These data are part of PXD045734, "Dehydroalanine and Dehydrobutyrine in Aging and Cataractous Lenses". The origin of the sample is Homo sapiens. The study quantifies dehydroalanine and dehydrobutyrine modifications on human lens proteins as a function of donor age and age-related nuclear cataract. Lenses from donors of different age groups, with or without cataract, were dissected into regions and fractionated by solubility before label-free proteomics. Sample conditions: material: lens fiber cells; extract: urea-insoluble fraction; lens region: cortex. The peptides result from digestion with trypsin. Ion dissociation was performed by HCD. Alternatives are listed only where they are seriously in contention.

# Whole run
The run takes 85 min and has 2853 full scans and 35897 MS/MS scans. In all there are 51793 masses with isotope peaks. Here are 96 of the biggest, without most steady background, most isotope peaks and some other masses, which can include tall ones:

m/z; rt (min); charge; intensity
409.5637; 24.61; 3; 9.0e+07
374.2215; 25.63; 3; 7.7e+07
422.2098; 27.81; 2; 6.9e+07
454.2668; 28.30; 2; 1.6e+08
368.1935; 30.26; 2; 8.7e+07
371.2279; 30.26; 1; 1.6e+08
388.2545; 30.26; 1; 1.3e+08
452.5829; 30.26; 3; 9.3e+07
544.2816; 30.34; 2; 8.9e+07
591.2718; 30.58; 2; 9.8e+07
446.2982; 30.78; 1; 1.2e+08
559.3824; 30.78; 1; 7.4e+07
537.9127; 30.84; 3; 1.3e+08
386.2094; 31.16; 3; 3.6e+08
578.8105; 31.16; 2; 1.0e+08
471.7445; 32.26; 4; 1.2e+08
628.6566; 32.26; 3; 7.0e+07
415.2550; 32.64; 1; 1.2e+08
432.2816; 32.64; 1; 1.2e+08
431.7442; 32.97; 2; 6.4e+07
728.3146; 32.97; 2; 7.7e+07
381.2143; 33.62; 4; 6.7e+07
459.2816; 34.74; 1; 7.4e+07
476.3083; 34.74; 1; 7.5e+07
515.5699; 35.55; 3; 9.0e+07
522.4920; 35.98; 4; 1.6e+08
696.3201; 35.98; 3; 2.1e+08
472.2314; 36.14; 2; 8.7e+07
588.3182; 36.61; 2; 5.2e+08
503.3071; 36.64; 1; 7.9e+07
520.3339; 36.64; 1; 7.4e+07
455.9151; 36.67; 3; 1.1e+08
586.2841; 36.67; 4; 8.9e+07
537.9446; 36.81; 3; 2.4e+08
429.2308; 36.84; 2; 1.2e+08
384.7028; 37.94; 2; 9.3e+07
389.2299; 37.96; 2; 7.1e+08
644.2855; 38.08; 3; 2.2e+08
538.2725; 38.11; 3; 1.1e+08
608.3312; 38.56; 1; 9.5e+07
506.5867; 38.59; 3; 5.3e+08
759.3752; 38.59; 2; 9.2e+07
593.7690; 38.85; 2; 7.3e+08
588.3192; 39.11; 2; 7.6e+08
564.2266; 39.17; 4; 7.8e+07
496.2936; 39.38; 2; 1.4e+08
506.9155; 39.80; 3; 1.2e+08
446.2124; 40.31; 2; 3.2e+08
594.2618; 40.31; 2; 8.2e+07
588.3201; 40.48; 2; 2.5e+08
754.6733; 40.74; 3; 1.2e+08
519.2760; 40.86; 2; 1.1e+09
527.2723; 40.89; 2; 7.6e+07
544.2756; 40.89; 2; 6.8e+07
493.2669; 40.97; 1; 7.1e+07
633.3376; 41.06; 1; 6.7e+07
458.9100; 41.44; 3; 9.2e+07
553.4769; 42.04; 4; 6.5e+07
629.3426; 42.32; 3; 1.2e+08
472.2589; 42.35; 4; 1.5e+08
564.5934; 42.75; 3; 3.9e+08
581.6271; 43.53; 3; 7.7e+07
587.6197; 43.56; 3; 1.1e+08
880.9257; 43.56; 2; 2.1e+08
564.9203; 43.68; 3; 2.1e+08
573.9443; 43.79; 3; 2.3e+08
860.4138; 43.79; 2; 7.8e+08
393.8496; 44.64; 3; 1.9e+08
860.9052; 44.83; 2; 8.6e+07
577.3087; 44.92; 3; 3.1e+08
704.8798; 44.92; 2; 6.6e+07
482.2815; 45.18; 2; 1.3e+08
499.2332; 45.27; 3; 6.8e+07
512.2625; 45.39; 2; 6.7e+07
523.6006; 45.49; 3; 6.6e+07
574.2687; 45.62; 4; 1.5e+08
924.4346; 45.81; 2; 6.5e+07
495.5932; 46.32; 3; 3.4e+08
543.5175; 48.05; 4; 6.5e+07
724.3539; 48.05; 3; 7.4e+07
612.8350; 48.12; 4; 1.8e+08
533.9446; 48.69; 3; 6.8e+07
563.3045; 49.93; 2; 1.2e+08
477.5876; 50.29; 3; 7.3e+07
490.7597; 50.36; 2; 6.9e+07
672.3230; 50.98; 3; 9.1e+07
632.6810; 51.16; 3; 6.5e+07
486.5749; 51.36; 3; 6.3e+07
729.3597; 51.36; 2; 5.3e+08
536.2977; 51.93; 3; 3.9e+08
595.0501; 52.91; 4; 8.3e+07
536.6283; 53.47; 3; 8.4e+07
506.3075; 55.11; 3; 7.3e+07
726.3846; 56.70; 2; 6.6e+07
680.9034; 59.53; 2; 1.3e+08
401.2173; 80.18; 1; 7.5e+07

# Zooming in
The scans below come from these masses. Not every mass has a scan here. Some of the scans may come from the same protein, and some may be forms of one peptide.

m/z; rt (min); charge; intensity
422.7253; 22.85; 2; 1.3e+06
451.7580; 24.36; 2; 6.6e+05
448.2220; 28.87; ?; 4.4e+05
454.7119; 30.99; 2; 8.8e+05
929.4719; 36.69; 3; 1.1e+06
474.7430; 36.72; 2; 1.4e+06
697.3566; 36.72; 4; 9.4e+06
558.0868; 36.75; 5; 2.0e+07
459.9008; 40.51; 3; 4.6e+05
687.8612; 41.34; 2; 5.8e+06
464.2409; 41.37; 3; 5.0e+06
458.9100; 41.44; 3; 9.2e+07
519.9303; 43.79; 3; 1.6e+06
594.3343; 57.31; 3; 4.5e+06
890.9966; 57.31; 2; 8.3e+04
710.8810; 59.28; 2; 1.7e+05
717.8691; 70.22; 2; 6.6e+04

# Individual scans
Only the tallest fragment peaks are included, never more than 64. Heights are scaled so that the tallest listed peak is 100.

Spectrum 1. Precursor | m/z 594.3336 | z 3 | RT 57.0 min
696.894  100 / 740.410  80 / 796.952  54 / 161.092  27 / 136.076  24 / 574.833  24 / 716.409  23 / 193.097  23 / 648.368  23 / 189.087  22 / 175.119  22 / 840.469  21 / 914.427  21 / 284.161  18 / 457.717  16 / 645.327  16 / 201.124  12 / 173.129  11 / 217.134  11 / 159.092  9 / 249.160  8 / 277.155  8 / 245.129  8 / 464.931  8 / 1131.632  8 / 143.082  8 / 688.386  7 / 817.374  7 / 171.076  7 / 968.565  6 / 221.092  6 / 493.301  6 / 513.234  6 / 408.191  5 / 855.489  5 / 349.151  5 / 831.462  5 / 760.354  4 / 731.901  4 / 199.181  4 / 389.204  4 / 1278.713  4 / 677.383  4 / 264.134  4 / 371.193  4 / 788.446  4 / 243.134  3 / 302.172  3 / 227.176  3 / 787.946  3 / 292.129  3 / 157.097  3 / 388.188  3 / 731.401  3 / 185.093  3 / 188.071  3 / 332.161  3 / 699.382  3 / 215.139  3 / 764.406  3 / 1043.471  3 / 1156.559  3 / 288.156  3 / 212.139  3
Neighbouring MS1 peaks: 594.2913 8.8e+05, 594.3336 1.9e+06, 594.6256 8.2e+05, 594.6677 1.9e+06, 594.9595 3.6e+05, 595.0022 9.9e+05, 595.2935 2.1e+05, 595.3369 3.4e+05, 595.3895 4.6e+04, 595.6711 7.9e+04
Matched peaks:
* 175.119 = y1 +R
* 716.409 = y6
* 493.301 = y8 2+ +LR
* 574.833 = y9 2+ +Y
* 648.368 = y10 2+ +F
* 696.894 = y11 2+ +P
* 740.410 = y12 2+ +S
* 796.952 = y13 2+ +L
* 840.469 = y14 2+ +S
* 189.087 = b2 +TS
* 302.172 = b3 +L
* 389.204 = b4 +S
* 699.382 = y6-NH3
* 855.489 = y7-NH3
* 968.565 = y8-NH3
* 1131.632 = y9-NH3
* 688.386 = y11-NH3 2+
* 731.401 = y12-H2O 2+
* 731.901 = y12-NH3 2+
* 787.946 = y13-H2O 2+
* 788.446 = y13-NH3 2+
* 831.462 = y14-H2O 2+
* 171.076 = b2-H2O
* 284.161 = b3-H2O
* 371.193 = b4-H2O
* 161.092 = a2
* 157.097 = int SP-CO
* 173.129 = int SL-CO
* 185.093 = int SP
* 201.124 = int SL
* 217.134 = int PF-CO
* 245.129 = int PF
* 249.160 = int YL-CO
* 277.155 = int YL
* 288.156 = int SLS
* 332.161 = int SPF
* 408.191 = int PFY
* 136.076 = immonium Y
Best hit: TSLSPFYLRPPSFLR
Posterior probability: 0.99
Alternatives: none
Source protein: Alpha-crystallin B chain (CRYAB, P02511)

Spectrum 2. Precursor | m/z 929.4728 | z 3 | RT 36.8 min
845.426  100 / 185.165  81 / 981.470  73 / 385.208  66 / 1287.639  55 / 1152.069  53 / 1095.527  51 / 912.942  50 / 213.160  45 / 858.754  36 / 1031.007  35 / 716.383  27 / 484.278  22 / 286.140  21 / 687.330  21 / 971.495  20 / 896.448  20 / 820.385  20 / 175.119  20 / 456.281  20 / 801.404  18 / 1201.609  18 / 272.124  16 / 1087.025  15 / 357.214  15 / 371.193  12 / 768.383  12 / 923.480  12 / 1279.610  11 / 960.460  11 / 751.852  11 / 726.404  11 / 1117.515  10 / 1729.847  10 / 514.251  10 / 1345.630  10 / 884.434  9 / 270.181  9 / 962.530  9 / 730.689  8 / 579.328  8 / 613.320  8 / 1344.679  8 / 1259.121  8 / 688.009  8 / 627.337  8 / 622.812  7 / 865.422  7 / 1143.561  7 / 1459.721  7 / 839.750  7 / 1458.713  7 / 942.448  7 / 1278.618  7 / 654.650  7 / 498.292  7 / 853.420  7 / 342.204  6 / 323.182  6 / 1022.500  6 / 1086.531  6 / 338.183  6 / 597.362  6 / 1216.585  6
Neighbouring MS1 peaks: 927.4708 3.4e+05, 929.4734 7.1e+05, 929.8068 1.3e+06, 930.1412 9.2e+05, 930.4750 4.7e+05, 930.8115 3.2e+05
Matched peaks:
* 175.119 = y1 +R
* 579.328 = y5
* 716.383 = y6 +H
* 845.426 = y7 +E
* 960.460 = y8 +D
* 622.812 = y10 2+ +RQ
* 687.330 = y11 2+ +E
* 751.852 = y12 2+ +E
* 820.385 = y13 2+ +H
* 884.434 = y14 2+ +K
* 912.942 = y15 2+ +G
* 981.470 = y16 2+ +H
* 1031.007 = y17 2+ +V
* 1095.527 = y18 2+ +E
* 1152.069 = y19 2+ +I
* 1201.609 = y20 2+ +V
* 1259.121 = y21 2+ +D
* 839.750 = y21 3+
* 1287.639 = y22 2+ +G
* 858.754 = y22 3+
* 896.448 = y23 3+ +L
* 213.160 = b2 +VL
* 270.181 = b3 +G
* 385.208 = b4 +D
* 484.278 = b5 +V
* 597.362 = b6 +I
* 726.404 = b7 +E
* 962.530 = b9 +VH
* 971.495 = b17 2+
* 942.448 = y8-H2O
* 1022.500 = y17-NH3 2+
* 1086.531 = y18-H2O 2+
* 1087.025 = y18-NH3 2+
* 1143.561 = y19-NH3 2+
* 1278.618 = y22-H2O 2+
* 185.165 = a2
* 357.214 = a4
* 456.281 = a5
* 272.124 = int GDV
* 286.140 = int LGD
* 323.182 = int HGK
* 342.204 = int VIE
Best hit: VLGDVIEVHGKHEERQDEHGFISR
Posterior probability: 0.99
Alternatives: none
Source protein: Alpha-crystallin B chain (CRYAB, P02511)

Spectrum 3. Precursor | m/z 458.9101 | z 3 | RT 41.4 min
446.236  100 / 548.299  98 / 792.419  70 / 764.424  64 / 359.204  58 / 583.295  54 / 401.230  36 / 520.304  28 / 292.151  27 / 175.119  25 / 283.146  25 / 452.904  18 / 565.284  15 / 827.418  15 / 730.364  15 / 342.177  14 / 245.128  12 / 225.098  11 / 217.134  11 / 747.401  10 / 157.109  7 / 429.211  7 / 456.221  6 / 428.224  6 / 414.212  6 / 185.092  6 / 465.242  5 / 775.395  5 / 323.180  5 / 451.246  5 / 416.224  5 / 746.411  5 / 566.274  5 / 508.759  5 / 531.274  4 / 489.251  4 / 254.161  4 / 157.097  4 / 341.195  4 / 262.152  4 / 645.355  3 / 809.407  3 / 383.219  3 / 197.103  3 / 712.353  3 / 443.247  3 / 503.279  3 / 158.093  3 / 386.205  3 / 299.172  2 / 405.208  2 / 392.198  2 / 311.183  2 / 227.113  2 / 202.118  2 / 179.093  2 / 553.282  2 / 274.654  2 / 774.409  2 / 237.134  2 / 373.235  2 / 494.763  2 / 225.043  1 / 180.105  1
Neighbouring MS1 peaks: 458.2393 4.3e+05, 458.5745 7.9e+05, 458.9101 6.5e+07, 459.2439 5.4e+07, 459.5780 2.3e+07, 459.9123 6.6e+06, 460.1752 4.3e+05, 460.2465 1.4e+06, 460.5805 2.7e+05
Matched peaks:
* 175.119 = y1 +R
* 262.152 = y2 +S
* 359.204 = y3 +P
* 180.105 = y3 2+
* 446.236 = y4 +S
* 583.295 = y5 +H
* 292.151 = y5 2+
* 730.364 = y6 +F
* 827.418 = y7 +P
* 414.212 = y7 2+
* 254.161 = b2 +RP
* 401.230 = b3 +F
* 548.299 = b4 +F
* 274.654 = b4 2+
* 645.355 = b5 +P
* 323.180 = b5 2+
* 792.419 = b6 +F
* 465.242 = b7 2+ +H
* 508.759 = b8 2+ +S
* 157.109 = y1-H2O
* 158.093 = y1-NH3
* 245.128 = y2-NH3
* 341.195 = y3-H2O
* 342.177 = y3-NH3
* 428.224 = y4-H2O
* 429.211 = y4-NH3
* 565.284 = y5-H2O
* 566.274 = y5-NH3
* 283.146 = y5-H2O 2+
* 712.353 = y6-H2O
* 809.407 = y7-H2O
* 405.208 = y7-H2O 2+
* 237.134 = b2-NH3
* 383.219 = b3-H2O
* 531.274 = b4-NH3
* 774.409 = b6-H2O
* 775.395 = b6-NH3
* 373.235 = a3
* 520.304 = a4
* 764.424 = a6
* 452.904 = parent-H2O 3+
* 157.097 = int SP-CO
* 185.092 = int SP
* 197.103 = int HS-CO
* 225.098 = int HS
* 392.198 = int PFF
* 489.251 = int PFFP
Best hit: RPFFPFHSPSR
Posterior probability: 0.99
Alternatives: none
Source protein: Alpha-crystallin B chain (CRYAB, P02511)

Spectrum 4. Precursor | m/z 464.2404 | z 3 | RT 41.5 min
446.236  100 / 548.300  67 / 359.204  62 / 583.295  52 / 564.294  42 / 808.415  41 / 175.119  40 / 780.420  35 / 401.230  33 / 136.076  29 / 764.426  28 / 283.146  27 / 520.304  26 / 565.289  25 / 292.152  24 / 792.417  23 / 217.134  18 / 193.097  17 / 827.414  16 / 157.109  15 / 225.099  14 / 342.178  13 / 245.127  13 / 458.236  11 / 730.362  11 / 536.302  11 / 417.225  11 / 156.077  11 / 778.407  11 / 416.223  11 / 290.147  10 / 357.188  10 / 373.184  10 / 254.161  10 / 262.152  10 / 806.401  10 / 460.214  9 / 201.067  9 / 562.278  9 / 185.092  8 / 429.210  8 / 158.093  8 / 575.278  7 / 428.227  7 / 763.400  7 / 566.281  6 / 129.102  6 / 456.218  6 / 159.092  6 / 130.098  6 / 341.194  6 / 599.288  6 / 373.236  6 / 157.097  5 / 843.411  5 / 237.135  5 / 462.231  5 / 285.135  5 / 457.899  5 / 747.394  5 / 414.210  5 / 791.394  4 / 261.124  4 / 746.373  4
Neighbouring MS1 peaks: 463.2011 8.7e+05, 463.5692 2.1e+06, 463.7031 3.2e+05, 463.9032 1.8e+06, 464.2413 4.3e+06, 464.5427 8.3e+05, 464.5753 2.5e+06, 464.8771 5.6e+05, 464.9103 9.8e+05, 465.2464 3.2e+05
Matched peaks:
* 175.119 = y1 +R
* 262.152 = y2 +S
* 359.204 = y3 +P
* 446.236 = y4 +S
* 583.295 = y5 +H
* 292.152 = y5 2+
* 730.362 = y6 +F
* 843.411 = y7 +P[Oxidation]
* 254.161 = b2 +RP
* 401.230 = b3 +F
* 548.300 = b4 +F
* 808.415 = b6 +P[Oxidation]F
* 565.289 = b9 2+ +HSP
* 157.109 = y1-H2O
* 158.093 = y1-NH3
* 245.127 = y2-NH3
* 341.194 = y3-H2O
* 342.178 = y3-NH3
* 428.227 = y4-H2O
* 429.210 = y4-NH3
* 283.146 = y5-H2O 2+
* 237.135 = b2-NH3
* 791.394 = b6-NH3
* 373.236 = a3
* 520.304 = a4
* 780.420 = a6
* 458.236 = parent-H2O 3+
* 157.097 = int SP-CO
* 185.092 = int SP
* 225.099 = int HS
* 261.124 = int FP[Oxidation]
* 285.135 = int FH
Best hit: RPFFP[Oxidation]FHSPSR
Posterior probability: 0.35
Alternatives: RP[Oxidation]FFPFHSPSR, probability 0.20
These differ only in where the modification sits.
Source protein: Alpha-crystallin B chain (CRYAB, P02511), if the peptide is right

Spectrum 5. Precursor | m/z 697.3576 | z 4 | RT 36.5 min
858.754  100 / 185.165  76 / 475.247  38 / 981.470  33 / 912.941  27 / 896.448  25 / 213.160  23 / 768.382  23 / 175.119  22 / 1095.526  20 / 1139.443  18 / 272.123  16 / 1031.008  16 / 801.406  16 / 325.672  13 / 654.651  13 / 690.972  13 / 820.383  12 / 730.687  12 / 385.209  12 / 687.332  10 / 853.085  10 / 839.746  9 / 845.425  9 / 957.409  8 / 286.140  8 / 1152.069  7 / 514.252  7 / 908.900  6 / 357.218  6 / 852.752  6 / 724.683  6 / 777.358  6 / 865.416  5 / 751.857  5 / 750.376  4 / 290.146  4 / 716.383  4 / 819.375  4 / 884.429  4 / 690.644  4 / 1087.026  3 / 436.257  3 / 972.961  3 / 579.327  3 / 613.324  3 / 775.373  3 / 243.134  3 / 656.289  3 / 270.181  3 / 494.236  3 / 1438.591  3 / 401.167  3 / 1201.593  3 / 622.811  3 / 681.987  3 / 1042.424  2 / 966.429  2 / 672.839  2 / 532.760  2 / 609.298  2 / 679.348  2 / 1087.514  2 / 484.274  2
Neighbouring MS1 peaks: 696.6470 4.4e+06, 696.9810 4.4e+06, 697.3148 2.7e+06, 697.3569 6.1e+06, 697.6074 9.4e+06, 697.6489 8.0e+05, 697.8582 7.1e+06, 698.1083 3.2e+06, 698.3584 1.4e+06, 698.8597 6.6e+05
Same neutral mass as scan 2, in a different charge state and at about the same time. Shared peaks include scan 2's y16 2+, y17 2+, y18 2+, y19 2+, y20 2+, y21 3+, y22 3+ and y23 3+.
Matched peaks:
* 175.119 = y1 +R
* 579.327 = y5
* 716.383 = y6 +H
* 845.425 = y7 +E
* 622.811 = y10 2+ +RQD
* 687.332 = y11 2+ +E
* 751.857 = y12 2+ +E
* 820.383 = y13 2+ +H
* 884.429 = y14 2+ +K
* 912.941 = y15 2+ +G
* 981.470 = y16 2+ +H
* 654.651 = y16 3+
* 1031.008 = y17 2+ +V
* 1095.526 = y18 2+ +E
* 730.687 = y18 3+
* 1152.069 = y19 2+ +I
* 768.382 = y19 3+
* 1201.593 = y20 2+ +V
* 801.406 = y20 3+
* 839.746 = y21 3+ +D
* 858.754 = y22 3+ +G
* 896.448 = y23 3+ +L
* 213.160 = b2 +VL
* 270.181 = b3 +G
* 385.209 = b4 +D
* 484.274 = b5 +V
* 972.961 = y16-NH3 2+
* 185.165 = a2
* 243.134 = int IE
* 272.123 = int GDV
* 286.140 = int LGD
Best hit: VLGDVIEVHGKHEERQDEHGFISR
Posterior probability: 0.99
Alternatives: none
Source protein: Alpha-crystallin B chain (CRYAB, P02511)

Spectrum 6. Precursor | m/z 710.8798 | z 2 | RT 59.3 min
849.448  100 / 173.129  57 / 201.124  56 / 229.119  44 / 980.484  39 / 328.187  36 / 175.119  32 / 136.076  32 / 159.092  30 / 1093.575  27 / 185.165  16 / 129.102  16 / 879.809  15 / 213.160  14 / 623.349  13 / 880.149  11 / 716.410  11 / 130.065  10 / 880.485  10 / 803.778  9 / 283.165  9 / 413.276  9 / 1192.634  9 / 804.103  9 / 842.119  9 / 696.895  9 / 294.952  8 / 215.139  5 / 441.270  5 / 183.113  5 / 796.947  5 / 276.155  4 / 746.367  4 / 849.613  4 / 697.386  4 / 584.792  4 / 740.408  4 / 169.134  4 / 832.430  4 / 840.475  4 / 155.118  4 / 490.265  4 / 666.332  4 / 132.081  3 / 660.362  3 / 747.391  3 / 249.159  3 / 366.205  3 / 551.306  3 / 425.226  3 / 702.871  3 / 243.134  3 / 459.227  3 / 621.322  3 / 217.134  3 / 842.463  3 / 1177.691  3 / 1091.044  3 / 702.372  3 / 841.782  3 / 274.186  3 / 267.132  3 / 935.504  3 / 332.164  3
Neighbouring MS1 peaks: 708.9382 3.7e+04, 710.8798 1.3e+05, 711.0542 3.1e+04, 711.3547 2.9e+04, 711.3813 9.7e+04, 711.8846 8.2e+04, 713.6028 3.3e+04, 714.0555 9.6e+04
Matched peaks:
* 175.119 = y1 +R
* 623.349 = y5
* 849.448 = y7 +PE
* 425.226 = y7 2+
* 980.484 = y8 +M
* 1093.575 = y9 +L
* 1192.634 = y10 +V
* 229.119 = b2 +DI
* 328.187 = b3 +V
* 441.270 = b4 +L
* 832.430 = y7-NH3
* 201.124 = a2
* 413.276 = a4
* 702.372 = parent-NH3 2+
* 185.165 = int IV-CO
* 213.160 = int IV
* 215.139 = int EL-CO
* 243.134 = int EL
* 702.871 = parent-NH3 2+ isotope
Best hit: DIVLMPELSTFR
Posterior probability: 0.99
Alternatives: none
Source protein: Lengsin (LGSN, Q5TDP6)

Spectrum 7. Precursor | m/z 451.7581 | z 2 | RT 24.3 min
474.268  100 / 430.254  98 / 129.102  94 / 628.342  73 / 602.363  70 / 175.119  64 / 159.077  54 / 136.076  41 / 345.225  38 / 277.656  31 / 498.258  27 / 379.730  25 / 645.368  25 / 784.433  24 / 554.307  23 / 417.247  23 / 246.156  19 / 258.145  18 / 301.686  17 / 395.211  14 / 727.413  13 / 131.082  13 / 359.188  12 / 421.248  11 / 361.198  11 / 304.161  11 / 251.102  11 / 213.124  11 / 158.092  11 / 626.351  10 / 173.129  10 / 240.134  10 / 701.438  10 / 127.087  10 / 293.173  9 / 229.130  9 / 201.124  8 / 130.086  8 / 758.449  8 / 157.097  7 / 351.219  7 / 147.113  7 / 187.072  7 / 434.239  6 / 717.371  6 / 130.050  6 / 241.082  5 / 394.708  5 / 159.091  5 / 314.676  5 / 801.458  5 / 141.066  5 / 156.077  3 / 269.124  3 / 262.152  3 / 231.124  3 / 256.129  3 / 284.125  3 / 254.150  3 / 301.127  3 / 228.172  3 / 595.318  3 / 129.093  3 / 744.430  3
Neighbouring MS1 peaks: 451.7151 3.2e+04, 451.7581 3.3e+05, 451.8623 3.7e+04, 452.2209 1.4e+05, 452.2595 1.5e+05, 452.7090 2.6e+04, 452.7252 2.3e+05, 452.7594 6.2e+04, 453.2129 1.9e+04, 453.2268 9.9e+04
Matched peaks:
* 175.119 = y1 +R
* 246.156 = y2 +A
* 345.225 = y3 +V
* 474.268 = y4 +E
* 645.368 = y5 +K[Carbamyl]
* 744.430 = y6 +V
* 801.458 = y7 +G
* 159.077 = b2 +TG
* 258.145 = b3 +V
* 158.092 = y1-NH3
* 229.130 = y2-NH3
* 628.342 = y5-NH3
* 314.676 = y5-NH3 2+
* 727.413 = y6-NH3
* 784.433 = y7-NH3
* 141.066 = b2-H2O
* 240.134 = b3-H2O
* 131.082 = a2
* 129.102 = int GV-CO
* 157.097 = int GV
Best hit: TGVK[Carbamyl]EVAR
Posterior probability: 0.90
Alternatives: none
Source protein: Lengsin (LGSN, Q5TDP6)

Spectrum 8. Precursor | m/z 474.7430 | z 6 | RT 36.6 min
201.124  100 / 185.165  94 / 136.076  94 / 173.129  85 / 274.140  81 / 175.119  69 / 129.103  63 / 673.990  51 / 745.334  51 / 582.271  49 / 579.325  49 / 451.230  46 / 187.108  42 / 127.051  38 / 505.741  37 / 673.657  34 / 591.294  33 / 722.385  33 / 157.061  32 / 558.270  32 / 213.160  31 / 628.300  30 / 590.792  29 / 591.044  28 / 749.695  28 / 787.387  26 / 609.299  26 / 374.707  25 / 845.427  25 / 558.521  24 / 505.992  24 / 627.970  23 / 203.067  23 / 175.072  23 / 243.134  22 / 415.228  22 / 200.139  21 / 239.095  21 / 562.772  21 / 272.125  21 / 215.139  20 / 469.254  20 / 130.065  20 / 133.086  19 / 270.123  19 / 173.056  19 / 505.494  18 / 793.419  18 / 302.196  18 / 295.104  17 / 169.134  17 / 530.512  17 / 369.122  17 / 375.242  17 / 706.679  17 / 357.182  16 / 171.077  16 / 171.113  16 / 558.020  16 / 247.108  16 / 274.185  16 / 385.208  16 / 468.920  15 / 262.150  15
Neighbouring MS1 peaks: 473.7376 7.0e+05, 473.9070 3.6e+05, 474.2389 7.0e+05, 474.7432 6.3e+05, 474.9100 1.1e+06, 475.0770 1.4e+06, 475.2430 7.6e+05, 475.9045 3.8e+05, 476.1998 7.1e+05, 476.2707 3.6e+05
Matched peaks:
* 175.119 = y1 +R
* 262.150 = y2 +S
* 579.325 = y5 +GFI
* 845.427 = y7 +EH
* 627.970 = y15 3+
* 673.657 = y16 3+ +H
* 706.679 = y17 3+ +V
* 749.695 = y18 3+ +E
* 787.387 = y19 3+ +I
* 213.160 = b2 +VL
* 385.208 = b4 +GD
* 185.165 = a2
* 272.125 = int GDV
* 628.300 = y15 3+ isotope
* 673.990 = y16 3+ isotope
Best hit: VLGDVIEVHGK[Carbamidomethyl]HEERQDEHGFISR
Posterior probability: 0.20
Alternatives: VLGDVIEVHGKH[Carbamidomethyl]EERQDEHGFISR, probability 0.15; VLGDVIEVH[Carbamidomethyl]GKHEERQDEHGFISR, probability 0.15; VLGDVIEVHGKHEERQD[Carbamidomethyl]EHGFISR, probability 0.05
These differ only in where the modification sits.
Source protein: Alpha-crystallin B chain (CRYAB, P02511), if the peptide is right

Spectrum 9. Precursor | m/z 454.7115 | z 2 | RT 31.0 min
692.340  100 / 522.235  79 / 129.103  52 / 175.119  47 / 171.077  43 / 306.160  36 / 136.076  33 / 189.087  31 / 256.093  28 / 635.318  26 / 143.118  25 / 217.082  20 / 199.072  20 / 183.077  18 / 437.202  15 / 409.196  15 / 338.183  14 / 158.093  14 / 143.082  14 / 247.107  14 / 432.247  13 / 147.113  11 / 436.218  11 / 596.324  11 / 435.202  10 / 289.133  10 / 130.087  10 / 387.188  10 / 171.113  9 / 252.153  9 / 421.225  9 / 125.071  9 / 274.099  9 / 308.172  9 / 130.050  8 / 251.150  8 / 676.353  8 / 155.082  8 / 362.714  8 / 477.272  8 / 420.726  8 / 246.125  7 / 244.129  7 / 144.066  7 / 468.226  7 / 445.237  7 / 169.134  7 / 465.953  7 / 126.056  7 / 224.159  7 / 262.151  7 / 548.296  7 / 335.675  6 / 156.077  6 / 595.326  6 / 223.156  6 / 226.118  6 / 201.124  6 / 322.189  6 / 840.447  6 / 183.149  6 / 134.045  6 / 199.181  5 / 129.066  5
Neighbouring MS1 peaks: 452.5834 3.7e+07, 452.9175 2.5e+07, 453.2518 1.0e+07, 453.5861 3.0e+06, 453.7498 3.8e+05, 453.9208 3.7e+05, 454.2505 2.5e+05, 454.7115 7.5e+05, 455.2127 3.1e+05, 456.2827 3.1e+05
Matched peaks:
* 175.119 = y1 +R
* 306.160 = y2 +M
* 435.202 = y3 +E
* 522.235 = y4 +S
* 635.318 = y5 +L
* 692.340 = y6 +G
* 217.082 = b2 +DT
* 387.188 = b4 +GL
* 158.093 = y1-NH3
* 289.133 = y2-NH3
* 199.072 = b2-H2O
* 256.093 = b3-H2O
* 189.087 = a2
* 143.118 = int GL-CO
* 171.113 = int GL
* 201.124 = int LS
Best hit: DTGLSEMR
Posterior probability: 0.99
Alternatives: none
Source protein: Alpha-crystallin B chain (CRYAB, P02511)

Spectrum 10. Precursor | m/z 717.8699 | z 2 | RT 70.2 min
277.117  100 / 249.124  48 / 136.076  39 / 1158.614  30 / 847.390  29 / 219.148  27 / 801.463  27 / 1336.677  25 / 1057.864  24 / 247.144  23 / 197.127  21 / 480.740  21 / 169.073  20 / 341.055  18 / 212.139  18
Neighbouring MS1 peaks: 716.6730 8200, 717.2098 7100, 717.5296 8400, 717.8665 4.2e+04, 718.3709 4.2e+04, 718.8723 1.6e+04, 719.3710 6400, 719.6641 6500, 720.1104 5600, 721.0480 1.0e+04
Matched peaks: no ion series assigned
Best hit: unassigned

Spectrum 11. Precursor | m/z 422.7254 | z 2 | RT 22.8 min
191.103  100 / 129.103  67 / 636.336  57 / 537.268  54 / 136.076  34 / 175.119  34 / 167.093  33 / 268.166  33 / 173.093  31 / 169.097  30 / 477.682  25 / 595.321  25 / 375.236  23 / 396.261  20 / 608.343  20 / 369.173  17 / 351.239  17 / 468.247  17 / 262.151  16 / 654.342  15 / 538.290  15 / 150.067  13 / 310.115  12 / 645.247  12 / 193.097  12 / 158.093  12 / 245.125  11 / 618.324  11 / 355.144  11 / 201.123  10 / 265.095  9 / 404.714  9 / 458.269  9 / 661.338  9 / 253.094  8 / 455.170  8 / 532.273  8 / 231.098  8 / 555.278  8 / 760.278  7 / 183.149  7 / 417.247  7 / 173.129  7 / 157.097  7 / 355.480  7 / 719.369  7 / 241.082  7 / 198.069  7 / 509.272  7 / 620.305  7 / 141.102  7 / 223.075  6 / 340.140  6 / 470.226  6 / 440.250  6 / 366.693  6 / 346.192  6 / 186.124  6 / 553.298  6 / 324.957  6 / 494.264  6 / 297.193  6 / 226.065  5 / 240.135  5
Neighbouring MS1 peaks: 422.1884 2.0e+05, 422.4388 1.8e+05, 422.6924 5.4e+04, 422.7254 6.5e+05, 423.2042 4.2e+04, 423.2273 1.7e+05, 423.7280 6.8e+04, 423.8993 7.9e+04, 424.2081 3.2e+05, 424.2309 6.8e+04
Matched peaks:
* 191.103 = y2 +TA
* 458.269 = y5 +PAV
* 555.278 = b5
* 654.342 = b6 +V
* 173.093 = y2-H2O
* 440.250 = y5-H2O
* 241.082 = b2-H2O
* 369.173 = b3-H2O
* 537.268 = b5-H2O
* 636.336 = b6-H2O
* 231.098 = a2
* 268.166 = int PAV
* 297.193 = int KPA
* 396.261 = int KPAV
Best hit: EEKPAVTA
Posterior probability: 0.55
Alternatives: none
Source protein: Alpha-crystallin B chain (CRYAB, P02511), if the peptide is right

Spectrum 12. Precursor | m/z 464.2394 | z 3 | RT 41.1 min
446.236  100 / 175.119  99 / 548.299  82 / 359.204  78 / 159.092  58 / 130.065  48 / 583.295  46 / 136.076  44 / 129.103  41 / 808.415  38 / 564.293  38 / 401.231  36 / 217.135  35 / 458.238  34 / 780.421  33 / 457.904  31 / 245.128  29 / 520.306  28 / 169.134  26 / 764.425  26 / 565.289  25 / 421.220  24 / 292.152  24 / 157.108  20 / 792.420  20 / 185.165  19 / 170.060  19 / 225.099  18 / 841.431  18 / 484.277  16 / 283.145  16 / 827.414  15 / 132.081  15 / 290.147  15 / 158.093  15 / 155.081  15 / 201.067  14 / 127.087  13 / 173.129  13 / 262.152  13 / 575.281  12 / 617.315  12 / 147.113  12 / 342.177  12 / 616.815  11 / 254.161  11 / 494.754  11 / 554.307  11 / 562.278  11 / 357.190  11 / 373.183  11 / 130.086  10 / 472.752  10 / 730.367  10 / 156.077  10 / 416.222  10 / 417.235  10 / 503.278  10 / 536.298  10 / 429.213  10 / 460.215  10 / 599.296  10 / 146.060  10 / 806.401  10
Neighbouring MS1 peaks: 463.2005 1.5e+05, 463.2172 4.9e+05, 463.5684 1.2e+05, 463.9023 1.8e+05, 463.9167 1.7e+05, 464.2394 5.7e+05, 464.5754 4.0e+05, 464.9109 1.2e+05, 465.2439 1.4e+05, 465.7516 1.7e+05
Relative to scan 3, this peptide measures about 15.99 Da heavier. Shared peaks include scan 3's b4, y1, y2, y3, y4, y5, y5 2+ and y6. Moved by the same mass: scan 3's b6 to 808.415.
Matched peaks:
* 175.119 = y1 +R
* 262.152 = y2 +S
* 359.204 = y3 +P
* 446.236 = y4 +S
* 583.295 = y5 +H
* 292.152 = y5 2+
* 730.367 = y6 +F
* 254.161 = b2 +RP
* 401.231 = b3 +F
* 548.299 = b4 +F
* 808.415 = b6 +P[Oxidation]F
* 565.289 = b9 2+ +HSP
* 157.108 = y1-H2O
* 158.093 = y1-NH3
* 245.128 = y2-NH3
* 342.177 = y3-NH3
* 429.213 = y4-NH3
* 283.145 = y5-H2O 2+
* 520.306 = a4
* 780.421 = a6
* 458.238 = parent-H2O 3+
* 225.099 = int HS
Best hit: RPFFP[Oxidation]FHSPSR
Posterior probability: 0.50
Alternatives: none
Source protein: Alpha-crystallin B chain (CRYAB, P02511), if the peptide is right

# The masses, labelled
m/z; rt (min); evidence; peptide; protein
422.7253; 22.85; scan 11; EEKPAVTA (uncertain); CRYAB, if the peptide is right
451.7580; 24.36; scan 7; TGVK[Carbamyl]EVAR; LGSN
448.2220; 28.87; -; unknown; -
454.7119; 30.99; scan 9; DTGLSEMR; CRYAB
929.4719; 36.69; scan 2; VLGDVIEVHGKHEERQDEHGFISR; CRYAB
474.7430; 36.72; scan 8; VLGDVIEVHGK[Carbamidomethyl]HEERQDEHGFISR (only a guess); CRYAB, if the peptide is right
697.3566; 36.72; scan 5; VLGDVIEVHGKHEERQDEHGFISR; CRYAB
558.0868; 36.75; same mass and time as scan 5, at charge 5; VLGDVIEVHGKHEERQDEHGFISR; CRYAB
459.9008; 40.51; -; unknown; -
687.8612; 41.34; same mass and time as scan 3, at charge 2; RPFFPFHSPSR; CRYAB
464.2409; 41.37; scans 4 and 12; RPFFP[Oxidation]FHSPSR (uncertain); CRYAB, if the peptide is right
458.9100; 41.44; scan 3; RPFFPFHSPSR; CRYAB
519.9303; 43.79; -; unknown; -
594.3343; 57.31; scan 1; TSLSPFYLRPPSFLR; CRYAB
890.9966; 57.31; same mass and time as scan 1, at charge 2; TSLSPFYLRPPSFLR; CRYAB
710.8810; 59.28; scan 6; DIVLMPELSTFR; LGSN
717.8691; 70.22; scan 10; unknown; -

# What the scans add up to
- Scans 1, 2, 3, 5 and 9: 4 peptides of Alpha-crystallin B chain (CRYAB, P02511). These scans cover residues 12-22, 42-56, 62-69 and 93-116 of its 175 residues. Scans 4, 8, 11 and 12 may belong here too.
- Scans 6 and 7: 2 peptides of Lengsin (LGSN, Q5TDP6). These scans cover residues 146-157 and 287-294 of its 509 residues.